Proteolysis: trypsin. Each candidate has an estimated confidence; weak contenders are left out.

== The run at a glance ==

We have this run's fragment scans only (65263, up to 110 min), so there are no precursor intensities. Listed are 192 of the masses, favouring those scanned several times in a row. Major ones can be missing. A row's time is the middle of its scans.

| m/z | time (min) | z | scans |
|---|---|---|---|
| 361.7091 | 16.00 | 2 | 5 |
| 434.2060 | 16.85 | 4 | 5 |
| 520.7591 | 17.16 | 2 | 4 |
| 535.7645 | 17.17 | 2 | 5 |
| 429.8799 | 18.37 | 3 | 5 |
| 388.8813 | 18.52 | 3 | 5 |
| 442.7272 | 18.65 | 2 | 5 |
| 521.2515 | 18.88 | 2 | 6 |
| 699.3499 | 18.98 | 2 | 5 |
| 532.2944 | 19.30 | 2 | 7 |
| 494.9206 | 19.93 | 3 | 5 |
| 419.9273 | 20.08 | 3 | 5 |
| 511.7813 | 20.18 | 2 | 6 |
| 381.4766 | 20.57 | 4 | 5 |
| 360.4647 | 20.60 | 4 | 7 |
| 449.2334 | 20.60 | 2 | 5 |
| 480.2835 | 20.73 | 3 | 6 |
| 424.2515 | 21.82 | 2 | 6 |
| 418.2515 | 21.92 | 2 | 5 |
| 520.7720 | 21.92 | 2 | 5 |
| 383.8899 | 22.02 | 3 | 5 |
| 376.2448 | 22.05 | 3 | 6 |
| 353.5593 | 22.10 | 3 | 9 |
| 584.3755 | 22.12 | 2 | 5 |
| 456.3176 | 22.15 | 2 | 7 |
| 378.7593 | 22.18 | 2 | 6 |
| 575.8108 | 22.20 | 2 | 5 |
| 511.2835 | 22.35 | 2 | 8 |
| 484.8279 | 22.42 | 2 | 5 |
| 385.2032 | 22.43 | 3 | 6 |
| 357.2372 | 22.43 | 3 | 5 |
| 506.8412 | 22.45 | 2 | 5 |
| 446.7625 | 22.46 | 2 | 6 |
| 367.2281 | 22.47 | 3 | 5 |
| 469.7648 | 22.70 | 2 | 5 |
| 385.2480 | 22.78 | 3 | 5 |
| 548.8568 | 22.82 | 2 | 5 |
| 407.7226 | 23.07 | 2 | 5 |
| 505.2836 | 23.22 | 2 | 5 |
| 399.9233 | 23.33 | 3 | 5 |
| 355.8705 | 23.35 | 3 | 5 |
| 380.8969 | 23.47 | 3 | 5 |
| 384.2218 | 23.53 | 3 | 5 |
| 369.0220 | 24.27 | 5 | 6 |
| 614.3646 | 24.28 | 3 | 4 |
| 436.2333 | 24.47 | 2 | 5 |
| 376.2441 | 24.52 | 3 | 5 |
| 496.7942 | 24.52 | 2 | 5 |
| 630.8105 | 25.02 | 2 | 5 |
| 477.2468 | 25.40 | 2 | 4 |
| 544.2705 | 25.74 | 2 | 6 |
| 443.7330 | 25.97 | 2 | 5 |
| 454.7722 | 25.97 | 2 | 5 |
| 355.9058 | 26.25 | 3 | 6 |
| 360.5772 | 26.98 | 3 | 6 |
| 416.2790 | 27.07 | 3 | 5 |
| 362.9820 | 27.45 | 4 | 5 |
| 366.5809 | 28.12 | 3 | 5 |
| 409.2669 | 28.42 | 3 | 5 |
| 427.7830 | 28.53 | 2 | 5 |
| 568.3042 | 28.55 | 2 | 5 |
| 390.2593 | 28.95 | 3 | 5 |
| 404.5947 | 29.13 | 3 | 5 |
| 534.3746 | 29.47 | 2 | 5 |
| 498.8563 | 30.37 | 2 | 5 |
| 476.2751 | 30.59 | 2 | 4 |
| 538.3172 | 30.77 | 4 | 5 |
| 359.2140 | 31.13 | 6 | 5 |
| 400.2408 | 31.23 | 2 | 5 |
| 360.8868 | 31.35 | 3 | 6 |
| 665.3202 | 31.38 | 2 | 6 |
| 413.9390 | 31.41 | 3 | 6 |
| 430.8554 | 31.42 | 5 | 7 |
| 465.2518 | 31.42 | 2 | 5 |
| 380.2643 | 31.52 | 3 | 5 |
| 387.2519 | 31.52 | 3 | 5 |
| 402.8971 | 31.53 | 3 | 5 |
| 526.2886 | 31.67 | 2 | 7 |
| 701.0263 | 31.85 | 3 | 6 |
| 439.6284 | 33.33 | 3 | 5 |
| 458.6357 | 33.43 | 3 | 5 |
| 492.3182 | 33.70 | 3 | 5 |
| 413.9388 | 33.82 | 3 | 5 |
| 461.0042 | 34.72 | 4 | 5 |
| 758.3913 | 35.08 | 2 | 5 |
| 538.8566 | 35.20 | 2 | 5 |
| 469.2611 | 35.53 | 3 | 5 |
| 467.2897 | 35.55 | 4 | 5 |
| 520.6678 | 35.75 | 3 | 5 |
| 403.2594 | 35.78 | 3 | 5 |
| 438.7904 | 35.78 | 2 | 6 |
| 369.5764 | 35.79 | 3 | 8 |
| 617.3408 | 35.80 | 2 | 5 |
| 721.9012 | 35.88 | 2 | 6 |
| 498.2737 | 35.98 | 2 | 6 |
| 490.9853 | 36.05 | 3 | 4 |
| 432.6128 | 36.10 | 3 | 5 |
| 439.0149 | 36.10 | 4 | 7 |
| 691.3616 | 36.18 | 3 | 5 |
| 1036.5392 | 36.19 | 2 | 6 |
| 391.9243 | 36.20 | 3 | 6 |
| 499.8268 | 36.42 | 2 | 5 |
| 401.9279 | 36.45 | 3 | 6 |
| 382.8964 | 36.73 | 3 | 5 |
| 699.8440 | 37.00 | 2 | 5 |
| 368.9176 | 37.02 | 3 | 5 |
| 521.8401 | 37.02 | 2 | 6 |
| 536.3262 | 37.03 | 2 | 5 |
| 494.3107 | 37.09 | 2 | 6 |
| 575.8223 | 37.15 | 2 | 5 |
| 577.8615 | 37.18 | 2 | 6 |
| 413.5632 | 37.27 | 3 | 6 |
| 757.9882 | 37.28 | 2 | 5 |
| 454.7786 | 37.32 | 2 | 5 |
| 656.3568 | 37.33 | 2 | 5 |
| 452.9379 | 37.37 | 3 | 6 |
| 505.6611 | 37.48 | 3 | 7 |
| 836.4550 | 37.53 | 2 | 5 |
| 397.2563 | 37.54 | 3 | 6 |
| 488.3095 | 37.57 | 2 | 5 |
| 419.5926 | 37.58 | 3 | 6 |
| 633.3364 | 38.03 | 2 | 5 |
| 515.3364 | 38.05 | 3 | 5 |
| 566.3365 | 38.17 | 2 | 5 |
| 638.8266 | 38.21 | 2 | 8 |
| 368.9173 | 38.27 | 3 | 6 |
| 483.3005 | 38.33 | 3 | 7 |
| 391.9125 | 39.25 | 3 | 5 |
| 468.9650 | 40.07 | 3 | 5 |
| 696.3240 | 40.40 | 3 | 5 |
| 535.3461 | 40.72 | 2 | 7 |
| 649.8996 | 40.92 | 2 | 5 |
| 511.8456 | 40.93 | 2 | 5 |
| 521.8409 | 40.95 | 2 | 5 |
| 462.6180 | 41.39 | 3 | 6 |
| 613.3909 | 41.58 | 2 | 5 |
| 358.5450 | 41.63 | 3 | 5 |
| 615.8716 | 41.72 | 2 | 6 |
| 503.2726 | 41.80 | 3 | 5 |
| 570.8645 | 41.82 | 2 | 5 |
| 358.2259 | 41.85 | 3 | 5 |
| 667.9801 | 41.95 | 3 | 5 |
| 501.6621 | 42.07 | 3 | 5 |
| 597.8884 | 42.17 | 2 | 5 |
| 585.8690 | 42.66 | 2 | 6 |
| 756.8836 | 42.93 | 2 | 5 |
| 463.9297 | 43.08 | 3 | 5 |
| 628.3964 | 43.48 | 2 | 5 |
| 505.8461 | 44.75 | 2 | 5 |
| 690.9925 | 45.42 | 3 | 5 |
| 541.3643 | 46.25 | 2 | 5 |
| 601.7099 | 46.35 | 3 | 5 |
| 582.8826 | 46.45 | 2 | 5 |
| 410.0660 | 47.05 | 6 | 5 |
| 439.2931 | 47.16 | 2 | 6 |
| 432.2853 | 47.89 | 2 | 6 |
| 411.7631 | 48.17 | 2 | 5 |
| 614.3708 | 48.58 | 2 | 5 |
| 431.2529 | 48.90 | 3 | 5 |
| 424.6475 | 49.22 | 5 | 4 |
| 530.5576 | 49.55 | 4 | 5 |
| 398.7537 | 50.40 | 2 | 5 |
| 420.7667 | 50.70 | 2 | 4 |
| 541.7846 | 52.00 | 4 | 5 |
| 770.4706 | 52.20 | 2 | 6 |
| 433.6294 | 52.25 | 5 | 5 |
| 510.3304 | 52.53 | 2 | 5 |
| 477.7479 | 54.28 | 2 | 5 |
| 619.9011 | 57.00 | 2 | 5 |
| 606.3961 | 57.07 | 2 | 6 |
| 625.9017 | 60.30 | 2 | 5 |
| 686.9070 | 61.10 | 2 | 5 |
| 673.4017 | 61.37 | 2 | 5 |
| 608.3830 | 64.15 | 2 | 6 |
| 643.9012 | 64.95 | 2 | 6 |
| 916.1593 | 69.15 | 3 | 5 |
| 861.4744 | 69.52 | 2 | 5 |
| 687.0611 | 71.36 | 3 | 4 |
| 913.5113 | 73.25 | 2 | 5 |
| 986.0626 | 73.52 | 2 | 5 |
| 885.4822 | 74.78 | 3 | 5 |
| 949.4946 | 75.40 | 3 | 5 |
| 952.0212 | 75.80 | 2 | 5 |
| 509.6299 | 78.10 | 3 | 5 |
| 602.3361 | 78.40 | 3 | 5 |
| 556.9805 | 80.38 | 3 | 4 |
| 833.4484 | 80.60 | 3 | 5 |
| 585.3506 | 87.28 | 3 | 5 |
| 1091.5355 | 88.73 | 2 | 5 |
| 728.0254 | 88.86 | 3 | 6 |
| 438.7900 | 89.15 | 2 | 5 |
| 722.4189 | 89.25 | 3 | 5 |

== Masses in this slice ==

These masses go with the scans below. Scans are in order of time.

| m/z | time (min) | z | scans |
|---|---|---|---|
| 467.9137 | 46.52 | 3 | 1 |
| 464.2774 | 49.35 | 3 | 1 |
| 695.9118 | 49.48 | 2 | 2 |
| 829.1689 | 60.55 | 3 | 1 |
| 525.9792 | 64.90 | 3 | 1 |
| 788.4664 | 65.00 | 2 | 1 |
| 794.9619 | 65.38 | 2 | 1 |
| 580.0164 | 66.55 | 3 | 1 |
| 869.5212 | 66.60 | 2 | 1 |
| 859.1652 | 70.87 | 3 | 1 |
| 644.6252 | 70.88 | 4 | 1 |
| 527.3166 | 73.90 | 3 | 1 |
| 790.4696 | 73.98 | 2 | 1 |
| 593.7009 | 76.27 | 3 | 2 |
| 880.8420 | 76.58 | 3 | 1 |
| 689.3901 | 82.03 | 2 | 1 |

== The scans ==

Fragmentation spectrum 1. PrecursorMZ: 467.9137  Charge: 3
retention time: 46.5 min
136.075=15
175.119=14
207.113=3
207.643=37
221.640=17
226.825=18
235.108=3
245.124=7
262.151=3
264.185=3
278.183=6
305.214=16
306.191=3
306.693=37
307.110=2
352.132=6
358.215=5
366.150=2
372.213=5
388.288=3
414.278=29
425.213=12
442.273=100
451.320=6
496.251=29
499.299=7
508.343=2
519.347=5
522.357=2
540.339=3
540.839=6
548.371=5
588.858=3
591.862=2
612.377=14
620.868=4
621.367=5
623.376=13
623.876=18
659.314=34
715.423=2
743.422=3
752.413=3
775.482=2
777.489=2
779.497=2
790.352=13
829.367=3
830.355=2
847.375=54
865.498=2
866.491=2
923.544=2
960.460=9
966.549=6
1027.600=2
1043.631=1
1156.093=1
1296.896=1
Interpretation: [TMTpro]-HIGMYAYSR (99%)
Ion assignments: 136.075 immonium Y; 175.119 y1; 207.113 YA-CO internal; 221.640 b1++; 235.108 YA internal; 245.124 y2-NH3; 262.151 y2; 278.183 b2++; 305.214 cleaved tag; 306.693 b3++; 352.132 GMY internal; 366.150 MYA internal; 372.213 b4++; 414.278 a1; 425.213 y3; 442.273 b1; 496.251 y4; 612.377 b3; 659.314 y5; 715.423 a4; 743.422 b4; 790.352 y6; 829.367 y7-H2O; 830.355 y7-NH3; 847.375 y7; 960.460 y8

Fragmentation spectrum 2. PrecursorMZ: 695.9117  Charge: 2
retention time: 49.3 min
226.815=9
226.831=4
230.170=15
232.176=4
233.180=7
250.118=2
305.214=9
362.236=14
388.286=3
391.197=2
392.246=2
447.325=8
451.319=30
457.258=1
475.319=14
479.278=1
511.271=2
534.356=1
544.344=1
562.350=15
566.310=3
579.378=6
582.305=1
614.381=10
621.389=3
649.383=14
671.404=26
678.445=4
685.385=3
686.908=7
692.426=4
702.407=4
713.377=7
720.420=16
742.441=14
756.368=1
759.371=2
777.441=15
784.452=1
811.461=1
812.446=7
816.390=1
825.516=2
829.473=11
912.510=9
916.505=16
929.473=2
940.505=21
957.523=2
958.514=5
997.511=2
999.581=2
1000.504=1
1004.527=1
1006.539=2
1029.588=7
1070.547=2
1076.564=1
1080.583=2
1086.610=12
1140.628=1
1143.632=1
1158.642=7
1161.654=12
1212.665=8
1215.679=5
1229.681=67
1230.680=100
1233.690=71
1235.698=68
Interpretation: [TMTpro]-GLSSAGYK[TMTpro] (99%)
Ion assignments: 305.214 cleaved tag; 362.236 b1; 447.325 a2; 451.319 y1; 475.319 b2; 534.356 a3; 544.344 b3-H2O; 562.350 b3; 614.381 y2; 621.389 a4; 649.383 b4; 671.404 y3; 686.908 prec-H2O++; 692.426 a5; 702.407 b5-H2O; 720.420 b5; 742.441 y4; 777.441 b6; 811.461 y5-H2O; 812.446 y5-NH3; 829.473 y5; 912.510 a7; 916.505 y6; 940.505 b7; 1029.588 y7

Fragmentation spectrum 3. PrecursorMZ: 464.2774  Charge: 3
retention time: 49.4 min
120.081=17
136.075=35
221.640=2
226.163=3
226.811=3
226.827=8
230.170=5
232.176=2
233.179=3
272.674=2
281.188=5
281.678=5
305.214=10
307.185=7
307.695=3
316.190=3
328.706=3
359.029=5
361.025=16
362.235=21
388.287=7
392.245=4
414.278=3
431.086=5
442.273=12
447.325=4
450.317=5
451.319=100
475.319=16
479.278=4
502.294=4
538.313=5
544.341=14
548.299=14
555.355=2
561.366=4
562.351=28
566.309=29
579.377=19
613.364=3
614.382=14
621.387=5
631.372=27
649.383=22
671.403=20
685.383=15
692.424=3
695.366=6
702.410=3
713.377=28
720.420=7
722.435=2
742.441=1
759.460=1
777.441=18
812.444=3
The same neutral mass as scan 2, in a different charge state and at about the same time. Shared peaks include scan 2's b3, b4, b5, b6, y1, y2, y3 and y4.
Interpretation: [TMTpro]-GLSSAGYK[TMTpro] (99%)
Ion assignments: 136.075 immonium Y; 226.163 y1++; 305.214 cleaved tag; 307.695 y2++; 362.235 b1; 447.325 a2; 451.319 y1; 475.319 b2; 544.341 b3-H2O; 562.351 b3; 614.382 y2; 621.387 a4; 631.372 b4-H2O; 649.383 b4; 671.403 y3; 692.424 a5; 702.410 b5-H2O; 720.420 b5; 742.441 y4; 777.441 b6; 812.444 y5-NH3

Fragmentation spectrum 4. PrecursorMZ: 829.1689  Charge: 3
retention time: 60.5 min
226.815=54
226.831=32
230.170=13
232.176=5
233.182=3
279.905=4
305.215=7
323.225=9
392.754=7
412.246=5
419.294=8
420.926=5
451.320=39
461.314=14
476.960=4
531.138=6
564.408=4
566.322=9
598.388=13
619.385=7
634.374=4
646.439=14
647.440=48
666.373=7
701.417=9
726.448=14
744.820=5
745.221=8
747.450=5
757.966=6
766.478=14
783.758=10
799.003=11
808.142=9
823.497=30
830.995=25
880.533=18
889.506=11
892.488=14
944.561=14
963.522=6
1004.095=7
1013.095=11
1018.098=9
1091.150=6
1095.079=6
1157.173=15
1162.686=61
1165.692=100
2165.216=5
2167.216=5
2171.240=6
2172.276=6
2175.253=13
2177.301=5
Interpretation: [TMTpro]-RPTTEPLK[TMTpro]EVQFK[TMTpro] (99%)
Ion assignments: 305.215 cleaved tag; 451.320 y1; 461.314 b1; 598.388 y2; 726.448 y3; 757.966 b8-NH3++; 766.478 b8++; 799.003 y8++; 823.497 prec-NH3+++; 830.995 b9++; 880.533 b10++; 889.506 b5; 944.561 b11++; 1004.095 y12-H2O++; 1013.095 y12++; 1018.098 b12++

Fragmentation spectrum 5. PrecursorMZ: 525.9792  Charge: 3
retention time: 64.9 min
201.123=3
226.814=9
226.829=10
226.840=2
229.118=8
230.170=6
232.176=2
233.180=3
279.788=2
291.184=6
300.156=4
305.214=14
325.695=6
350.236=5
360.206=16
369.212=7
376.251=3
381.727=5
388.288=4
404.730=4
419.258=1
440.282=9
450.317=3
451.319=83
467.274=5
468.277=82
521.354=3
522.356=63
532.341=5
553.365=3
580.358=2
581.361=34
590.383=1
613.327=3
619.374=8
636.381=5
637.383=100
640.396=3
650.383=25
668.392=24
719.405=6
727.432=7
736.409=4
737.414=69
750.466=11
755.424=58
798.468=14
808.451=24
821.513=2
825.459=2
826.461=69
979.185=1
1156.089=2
Interpretation: [TMTpro]-YLSSAIDAK[TMTpro] (99%)
Ion assignments: 201.123 LS internal; 229.118 ID internal; 300.156 AID internal; 305.214 cleaved tag; 440.282 a1; 451.319 y1; 468.277 b1; 522.356 y2; 553.365 a2; 581.361 b2; 619.374 y3-H2O; 637.383 y3; 640.396 a3; 650.383 b3-H2O; 668.392 b3; 727.432 a4; 737.414 b4-H2O; 750.466 y4; 755.424 b4; 798.468 a5; 808.451 b5-H2O; 826.461 b5

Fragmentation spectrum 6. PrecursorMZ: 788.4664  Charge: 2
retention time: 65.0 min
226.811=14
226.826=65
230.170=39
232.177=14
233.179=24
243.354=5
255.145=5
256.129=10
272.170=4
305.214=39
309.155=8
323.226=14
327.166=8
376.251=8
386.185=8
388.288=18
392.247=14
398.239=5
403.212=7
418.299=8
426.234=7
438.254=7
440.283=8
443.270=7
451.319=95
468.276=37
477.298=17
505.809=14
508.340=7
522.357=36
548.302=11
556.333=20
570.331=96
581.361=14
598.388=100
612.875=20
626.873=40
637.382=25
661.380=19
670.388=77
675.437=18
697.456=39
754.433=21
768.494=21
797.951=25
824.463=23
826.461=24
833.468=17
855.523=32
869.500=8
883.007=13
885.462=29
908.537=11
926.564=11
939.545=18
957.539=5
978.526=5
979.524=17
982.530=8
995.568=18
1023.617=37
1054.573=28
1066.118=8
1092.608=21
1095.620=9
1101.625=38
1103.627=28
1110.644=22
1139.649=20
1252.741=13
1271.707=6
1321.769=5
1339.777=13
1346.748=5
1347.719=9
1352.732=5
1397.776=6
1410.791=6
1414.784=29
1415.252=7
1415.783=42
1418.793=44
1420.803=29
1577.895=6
The same neutral mass as scan 5, in a different charge state and at about the same time. Shared peaks include scan 5's b1, b2, b5, y1, y2 and y3.
Interpretation: [TMTpro]-YLSSAIDAK[TMTpro] (99%)
Ion assignments: 305.214 cleaved tag; 440.283 a1; 451.319 y1; 468.276 b1; 522.357 y2; 581.361 b2; 637.382 y3; 826.461 b5; 908.537 y6; 939.545 b6; 995.568 y7; 1054.573 b7
Another precursor seems to contribute: [TMTpro]-SK[TMTpro]EGEISPASAVFK[TMTpro], 3+, precursor 788.13. Ions: 598.388 y2; 697.456 y3; 768.494 y4; 855.523 y5; 926.564 y6; 1023.617 y7; 1110.644 y8; 1139.649 b5; 1252.741 b6; 1339.777 b7

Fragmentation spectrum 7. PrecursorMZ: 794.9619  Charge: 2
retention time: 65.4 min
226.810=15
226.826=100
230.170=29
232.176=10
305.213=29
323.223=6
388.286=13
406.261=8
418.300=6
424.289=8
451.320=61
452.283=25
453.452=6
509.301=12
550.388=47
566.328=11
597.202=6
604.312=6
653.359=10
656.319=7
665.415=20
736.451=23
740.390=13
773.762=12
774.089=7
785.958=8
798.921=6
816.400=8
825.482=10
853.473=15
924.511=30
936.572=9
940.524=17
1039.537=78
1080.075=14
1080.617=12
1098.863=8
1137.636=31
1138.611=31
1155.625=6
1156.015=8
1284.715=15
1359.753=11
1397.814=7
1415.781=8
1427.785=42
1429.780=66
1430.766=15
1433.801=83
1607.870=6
Interpretation: [TMTpro]-FGGSSLADVK[TMTpro] (99%)
Ion assignments: 305.213 cleaved tag; 424.289 a1; 451.320 y1; 452.283 b1; 509.301 b2; 550.388 y2; 566.328 b3; 653.359 b4; 665.415 y3; 736.451 y4; 740.390 b5; 785.958 prec-H2O++; 825.482 a6; 853.473 b6; 924.511 b7; 936.572 y6; 1039.537 b8; 1080.617 y8; 1137.636 y9; 1138.611 b9

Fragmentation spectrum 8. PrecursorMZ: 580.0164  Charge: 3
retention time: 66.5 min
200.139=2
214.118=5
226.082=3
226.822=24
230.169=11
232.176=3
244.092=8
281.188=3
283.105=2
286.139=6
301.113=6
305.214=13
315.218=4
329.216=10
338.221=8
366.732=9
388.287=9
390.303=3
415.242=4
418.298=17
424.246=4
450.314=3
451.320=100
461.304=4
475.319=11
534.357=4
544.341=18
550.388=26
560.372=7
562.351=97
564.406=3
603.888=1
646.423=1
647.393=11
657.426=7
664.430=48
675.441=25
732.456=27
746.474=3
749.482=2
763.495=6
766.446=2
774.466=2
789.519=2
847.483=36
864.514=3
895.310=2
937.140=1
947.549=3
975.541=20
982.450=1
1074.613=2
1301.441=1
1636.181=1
Interpretation: [TMTpro]-LGSLGDQVNVK[TMTpro] (99%)
Ion assignments: 214.118 VN internal; 244.092 DQ internal; 286.139 LGD internal; 301.113 GDQ internal; 305.214 cleaved tag; 390.303 a1; 418.298 b1; 451.320 y1; 475.319 b2; 534.357 a3; 544.341 b3-H2O; 550.388 y2; 562.351 b3; 646.423 y3-H2O; 657.426 b4-H2O; 664.430 y3; 675.441 b4; 732.456 b5; 746.474 y4-NH3; 763.495 y4; 847.483 b6; 947.549 a7; 975.541 b7; 1074.613 b8

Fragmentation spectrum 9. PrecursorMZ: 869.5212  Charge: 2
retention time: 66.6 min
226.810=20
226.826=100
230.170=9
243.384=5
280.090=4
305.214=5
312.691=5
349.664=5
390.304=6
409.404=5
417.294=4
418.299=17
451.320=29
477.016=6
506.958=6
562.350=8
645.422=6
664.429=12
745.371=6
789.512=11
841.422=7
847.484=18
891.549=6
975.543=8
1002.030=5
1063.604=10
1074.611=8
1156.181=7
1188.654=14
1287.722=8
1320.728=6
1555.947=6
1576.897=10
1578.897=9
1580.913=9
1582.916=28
Same neutral mass as scan 8, in a different charge state and at about the same time. The peaks in common include that scan's b1, b3, b6, b7, b8, y1 and y3.
Interpretation: [TMTpro]-LGSLGDQVNVK[TMTpro] (99%)
Ion assignments: 305.214 cleaved tag; 390.304 a1; 418.299 b1; 451.320 y1; 562.350 b3; 664.429 y3; 847.484 b6; 891.549 y5; 975.543 b7; 1063.604 y7; 1074.611 b8; 1188.654 b9; 1287.722 b10

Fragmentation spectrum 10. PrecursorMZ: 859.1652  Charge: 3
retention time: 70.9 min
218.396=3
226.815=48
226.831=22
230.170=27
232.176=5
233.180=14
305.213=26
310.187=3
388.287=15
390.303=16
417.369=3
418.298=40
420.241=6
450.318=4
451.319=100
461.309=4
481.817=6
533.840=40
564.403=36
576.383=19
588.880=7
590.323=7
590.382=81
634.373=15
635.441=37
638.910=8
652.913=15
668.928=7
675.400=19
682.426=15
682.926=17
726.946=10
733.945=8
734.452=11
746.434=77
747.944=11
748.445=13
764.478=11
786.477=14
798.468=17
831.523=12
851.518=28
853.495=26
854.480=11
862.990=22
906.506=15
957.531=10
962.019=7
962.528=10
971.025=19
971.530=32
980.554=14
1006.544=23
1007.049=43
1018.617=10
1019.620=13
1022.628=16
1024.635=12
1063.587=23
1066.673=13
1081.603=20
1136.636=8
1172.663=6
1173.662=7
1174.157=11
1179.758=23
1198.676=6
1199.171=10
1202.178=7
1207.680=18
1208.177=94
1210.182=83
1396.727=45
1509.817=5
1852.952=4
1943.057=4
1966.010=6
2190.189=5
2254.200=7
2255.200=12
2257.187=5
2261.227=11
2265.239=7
Interpretation: [TMTpro]-LSEK[TMTpro]LPSMTESEAIK[TMTpro] (99%)
Ion assignments: 305.213 cleaved tag; 390.303 a1; 418.298 b1; 451.319 y1; 533.840 b4++; 564.403 y2; 590.382 b5++; 634.373 b3; 635.441 y3; 638.910 b6++; 682.426 b7++; 682.926 b7++ M+1; 747.944 b8++; 748.445 b8++ M+1; 764.478 y4; 798.468 b9++; 851.518 y5; 853.495 prec-NH3+++; 854.480 b10-NH3++; 862.990 b10++; 906.506 b11++; 962.019 b12-H2O++; 962.528 b12-H2O++ M+1; 971.025 b12++; 971.530 b12++ M+1; 980.554 y6; 1006.544 b13++; 1007.049 b13++ M+1; 1063.587 y7-H2O; 1066.673 b4; 1081.603 y7; 1179.758 b5; 1396.727 y10; 1509.817 y11

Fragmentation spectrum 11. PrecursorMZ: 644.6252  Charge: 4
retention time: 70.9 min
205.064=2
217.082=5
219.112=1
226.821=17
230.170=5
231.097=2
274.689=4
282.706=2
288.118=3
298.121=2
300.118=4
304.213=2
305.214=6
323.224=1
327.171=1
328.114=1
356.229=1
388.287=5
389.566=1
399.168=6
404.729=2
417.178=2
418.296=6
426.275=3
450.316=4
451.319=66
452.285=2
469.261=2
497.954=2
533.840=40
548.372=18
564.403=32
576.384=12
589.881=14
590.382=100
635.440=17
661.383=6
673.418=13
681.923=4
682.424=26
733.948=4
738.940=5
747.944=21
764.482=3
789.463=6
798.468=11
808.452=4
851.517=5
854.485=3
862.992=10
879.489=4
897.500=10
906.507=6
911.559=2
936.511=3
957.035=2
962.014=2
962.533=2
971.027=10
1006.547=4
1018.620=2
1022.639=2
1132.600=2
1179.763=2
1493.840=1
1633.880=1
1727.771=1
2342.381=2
The same neutral mass as scan 10, in a different charge state and at about the same time. Recurring here: scan 10's b11++, b12++, b13++, y1, y2, y3, y4 and y5.
Interpretation: [TMTpro]-LSEK[TMTpro]LPSMTESEAIK[TMTpro] (99%)
Ion assignments: 217.082 SE internal; 231.097 TE internal; 282.706 y2++; 288.118 SEA internal; 305.214 cleaved tag; 417.178 PSMT internal; 418.296 b1; 451.319 y1; 533.840 b4++; 564.403 y2; 590.382 b5++; 635.440 y3; 673.418 b7-H2O++; 682.424 b7++; 738.940 b8-H2O++; 747.944 b8++; 764.482 y4; 789.463 b9-H2O++; 798.468 b9++; 851.517 y5; 862.992 b10++; 897.500 b11-H2O++; 906.507 b11++; 962.014 b12-H2O++; 971.027 b12++; 1006.547 b13++; 1179.763 b5
Another precursor seems to contribute: [TMTpro]-ENIFAGM[Oxidation]GELPK[TMTpro], 3+, precursor 644.02. Ions: 548.372 y2; 661.383 b3; 808.452 b4; 879.489 b5; 936.511 b6

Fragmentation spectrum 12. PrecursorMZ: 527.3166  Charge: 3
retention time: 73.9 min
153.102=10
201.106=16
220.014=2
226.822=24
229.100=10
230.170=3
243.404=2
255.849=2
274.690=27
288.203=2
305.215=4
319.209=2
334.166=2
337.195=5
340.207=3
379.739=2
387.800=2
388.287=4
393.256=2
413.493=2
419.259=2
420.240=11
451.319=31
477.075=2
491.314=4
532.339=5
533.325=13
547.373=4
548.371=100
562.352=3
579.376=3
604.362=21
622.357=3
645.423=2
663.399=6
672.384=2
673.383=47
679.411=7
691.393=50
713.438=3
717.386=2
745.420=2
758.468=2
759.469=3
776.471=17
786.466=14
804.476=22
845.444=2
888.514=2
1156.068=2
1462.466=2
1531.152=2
Interpretation: [TMTpro]-DLASLPMPK[TMTpro] (99%)
Ion assignments: 201.106 PM-CO internal; 229.100 PM internal; 274.690 y2++; 305.215 cleaved tag; 340.207 y3++; 420.240 b1; 451.319 y1; 533.325 b2; 548.371 y2; 604.362 b3; 663.399 a4; 673.383 b4-H2O; 679.411 y3; 691.393 b4; 776.471 y4; 786.466 b5-H2O; 804.476 b5

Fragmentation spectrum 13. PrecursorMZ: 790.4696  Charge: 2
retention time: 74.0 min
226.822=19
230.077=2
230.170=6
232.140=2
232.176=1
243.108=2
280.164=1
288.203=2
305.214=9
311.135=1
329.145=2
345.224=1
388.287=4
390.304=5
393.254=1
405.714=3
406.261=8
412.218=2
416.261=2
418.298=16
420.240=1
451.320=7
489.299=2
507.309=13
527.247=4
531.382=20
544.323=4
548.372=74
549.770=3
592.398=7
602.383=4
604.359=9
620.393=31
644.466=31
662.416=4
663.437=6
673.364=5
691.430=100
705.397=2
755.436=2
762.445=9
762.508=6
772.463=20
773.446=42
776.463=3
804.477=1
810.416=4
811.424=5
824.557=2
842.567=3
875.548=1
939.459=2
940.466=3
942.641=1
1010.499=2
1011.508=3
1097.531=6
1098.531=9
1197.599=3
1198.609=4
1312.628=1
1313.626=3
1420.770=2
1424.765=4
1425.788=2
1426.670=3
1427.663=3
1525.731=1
The same neutral mass as scan 12, at another charge and at about the same time. The peaks in common include that scan's b1, b3, b5, y1, y2 and y4.
Interpretation: [TMTpro]-DLASLPMPK[TMTpro] (90%)
Ion assignments: 305.214 cleaved tag; 420.240 b1; 451.320 y1; 548.372 y2; 604.359 b3; 776.463 y4; 804.477 b5

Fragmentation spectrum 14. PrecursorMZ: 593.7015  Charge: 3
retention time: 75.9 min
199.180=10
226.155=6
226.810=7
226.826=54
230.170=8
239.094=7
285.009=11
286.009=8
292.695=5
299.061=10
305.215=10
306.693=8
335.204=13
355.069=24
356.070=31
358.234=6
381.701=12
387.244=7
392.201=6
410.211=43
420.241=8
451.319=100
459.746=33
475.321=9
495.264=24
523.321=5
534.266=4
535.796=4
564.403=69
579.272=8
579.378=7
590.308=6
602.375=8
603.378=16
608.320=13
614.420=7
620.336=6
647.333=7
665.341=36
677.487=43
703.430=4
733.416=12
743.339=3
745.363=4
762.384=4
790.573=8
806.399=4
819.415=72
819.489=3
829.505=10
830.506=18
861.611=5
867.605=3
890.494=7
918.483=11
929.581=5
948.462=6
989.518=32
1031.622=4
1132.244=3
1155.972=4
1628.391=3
Interpretation: [TMTpro]-DTSGPGVAILIK[TMTpro] (99%)
Ion assignments: 305.215 cleaved tag; 420.241 b1; 451.319 y1; 564.403 y2; 590.308 b3-H2O; 608.320 b3; 647.333 b4-H2O; 665.341 b4; 677.487 y3; 790.573 y4; 819.415 b6; 861.611 y5; 890.494 a7; 918.483 b7; 989.518 b8

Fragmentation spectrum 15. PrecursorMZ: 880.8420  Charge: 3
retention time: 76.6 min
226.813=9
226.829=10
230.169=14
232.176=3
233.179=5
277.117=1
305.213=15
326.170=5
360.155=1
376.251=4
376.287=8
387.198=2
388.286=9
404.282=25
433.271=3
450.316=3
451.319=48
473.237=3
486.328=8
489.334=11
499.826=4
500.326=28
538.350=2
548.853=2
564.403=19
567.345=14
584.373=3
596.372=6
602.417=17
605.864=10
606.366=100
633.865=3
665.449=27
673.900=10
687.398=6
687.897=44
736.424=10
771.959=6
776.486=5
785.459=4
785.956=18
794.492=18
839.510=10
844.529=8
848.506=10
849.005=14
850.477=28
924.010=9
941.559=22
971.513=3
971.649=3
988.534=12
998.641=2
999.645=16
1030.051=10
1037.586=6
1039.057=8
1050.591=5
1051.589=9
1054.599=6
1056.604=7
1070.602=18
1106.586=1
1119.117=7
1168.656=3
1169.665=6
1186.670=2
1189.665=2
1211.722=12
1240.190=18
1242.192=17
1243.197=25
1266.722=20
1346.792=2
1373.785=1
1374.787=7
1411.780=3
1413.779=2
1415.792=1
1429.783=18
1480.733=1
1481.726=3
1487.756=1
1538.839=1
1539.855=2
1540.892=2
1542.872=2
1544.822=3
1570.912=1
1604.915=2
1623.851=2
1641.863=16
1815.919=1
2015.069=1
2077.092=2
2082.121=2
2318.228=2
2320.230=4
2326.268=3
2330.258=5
Interpretation: [TMTpro]-VYK[TMTpro]PDYPVEFETIK[TMTpro] (99%)
Ion assignments: 277.117 EF internal; 305.213 cleaved tag; 326.170 PVE internal; 376.287 a1; 404.282 b1; 451.319 y1; 473.237 PVEF internal; 500.326 b3++; 548.853 b4++; 564.403 y2; 567.345 b2; 596.372 YK[TMTpro] internal; 606.366 b5++; 633.865 y8++; 665.449 y3; 687.897 b6++; 736.424 b7++; 776.486 y4-H2O; 785.956 b8++; 794.492 y4; 850.477 b9++; 924.010 b10++; 941.559 y5; 971.649 a3; 988.534 b11++; 999.645 b3; 1030.051 b12-H2O++; 1037.586 y12++; 1039.057 b12++; 1070.602 y6; 1119.117 y13++; 1169.665 y7; 1211.722 b5; 1266.722 y8; 1346.792 a6; 1374.787 b6; 1411.780 y9-H2O; 1429.783 y9; 1544.822 y10; 1570.912 b8; 1623.851 y11-H2O; 1641.863 y11; 2077.092 b12

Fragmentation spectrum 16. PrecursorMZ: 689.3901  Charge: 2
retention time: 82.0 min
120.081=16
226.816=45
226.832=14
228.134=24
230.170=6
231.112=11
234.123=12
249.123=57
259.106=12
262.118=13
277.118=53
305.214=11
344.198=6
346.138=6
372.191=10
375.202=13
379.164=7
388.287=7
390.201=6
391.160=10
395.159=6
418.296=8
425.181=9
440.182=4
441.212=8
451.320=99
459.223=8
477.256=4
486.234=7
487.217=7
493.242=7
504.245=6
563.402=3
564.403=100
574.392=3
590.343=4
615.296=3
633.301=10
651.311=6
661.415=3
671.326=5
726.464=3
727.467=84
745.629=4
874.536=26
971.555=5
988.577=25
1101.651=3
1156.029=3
Interpretation: EFINFYLK[TMTpro] (99%)
Ion assignments: 120.081 immonium F; 228.134 IN internal; 234.123 NF-CO internal; 249.123 a2; 259.106 b2-H2O; 262.118 NF internal; 277.118 b2; 305.214 cleaved tag; 372.191 b3-H2O; 375.202 FIN internal; 390.201 b3; 425.181 NFY internal; 451.320 y1; 486.234 b4-H2O; 487.217 b4-NH3; 504.245 b4; 564.403 y2; 633.301 b5-H2O; 651.311 b5; 727.467 y3; 874.536 y4; 971.555 y5-NH3; 988.577 y5; 1101.651 y6

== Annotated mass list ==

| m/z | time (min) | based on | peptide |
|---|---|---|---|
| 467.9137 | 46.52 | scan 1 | [TMTpro]-HIGMYAYSR |
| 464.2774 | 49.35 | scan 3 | [TMTpro]-GLSSAGYK[TMTpro] |
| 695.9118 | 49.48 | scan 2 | [TMTpro]-GLSSAGYK[TMTpro] |
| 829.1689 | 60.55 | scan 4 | [TMTpro]-RPTTEPLK[TMTpro]EVQFK[TMTpro] |
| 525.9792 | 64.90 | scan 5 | [TMTpro]-YLSSAIDAK[TMTpro] |
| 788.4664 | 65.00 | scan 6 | [TMTpro]-YLSSAIDAK[TMTpro] |
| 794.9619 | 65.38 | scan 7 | [TMTpro]-FGGSSLADVK[TMTpro] |
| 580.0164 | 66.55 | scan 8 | [TMTpro]-LGSLGDQVNVK[TMTpro] |
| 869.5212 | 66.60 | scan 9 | [TMTpro]-LGSLGDQVNVK[TMTpro] |
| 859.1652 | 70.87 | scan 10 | [TMTpro]-LSEK[TMTpro]LPSMTESEAIK[TMTpro] |
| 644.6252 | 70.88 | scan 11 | [TMTpro]-LSEK[TMTpro]LPSMTESEAIK[TMTpro] |
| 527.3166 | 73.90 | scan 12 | [TMTpro]-DLASLPMPK[TMTpro] |
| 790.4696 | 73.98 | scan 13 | [TMTpro]-DLASLPMPK[TMTpro] |
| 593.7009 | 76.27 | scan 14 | [TMTpro]-DTSGPGVAILIK[TMTpro] |
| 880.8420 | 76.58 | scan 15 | [TMTpro]-VYK[TMTpro]PDYPVEFETIK[TMTpro] |
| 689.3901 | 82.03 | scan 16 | EFINFYLK[TMTpro] |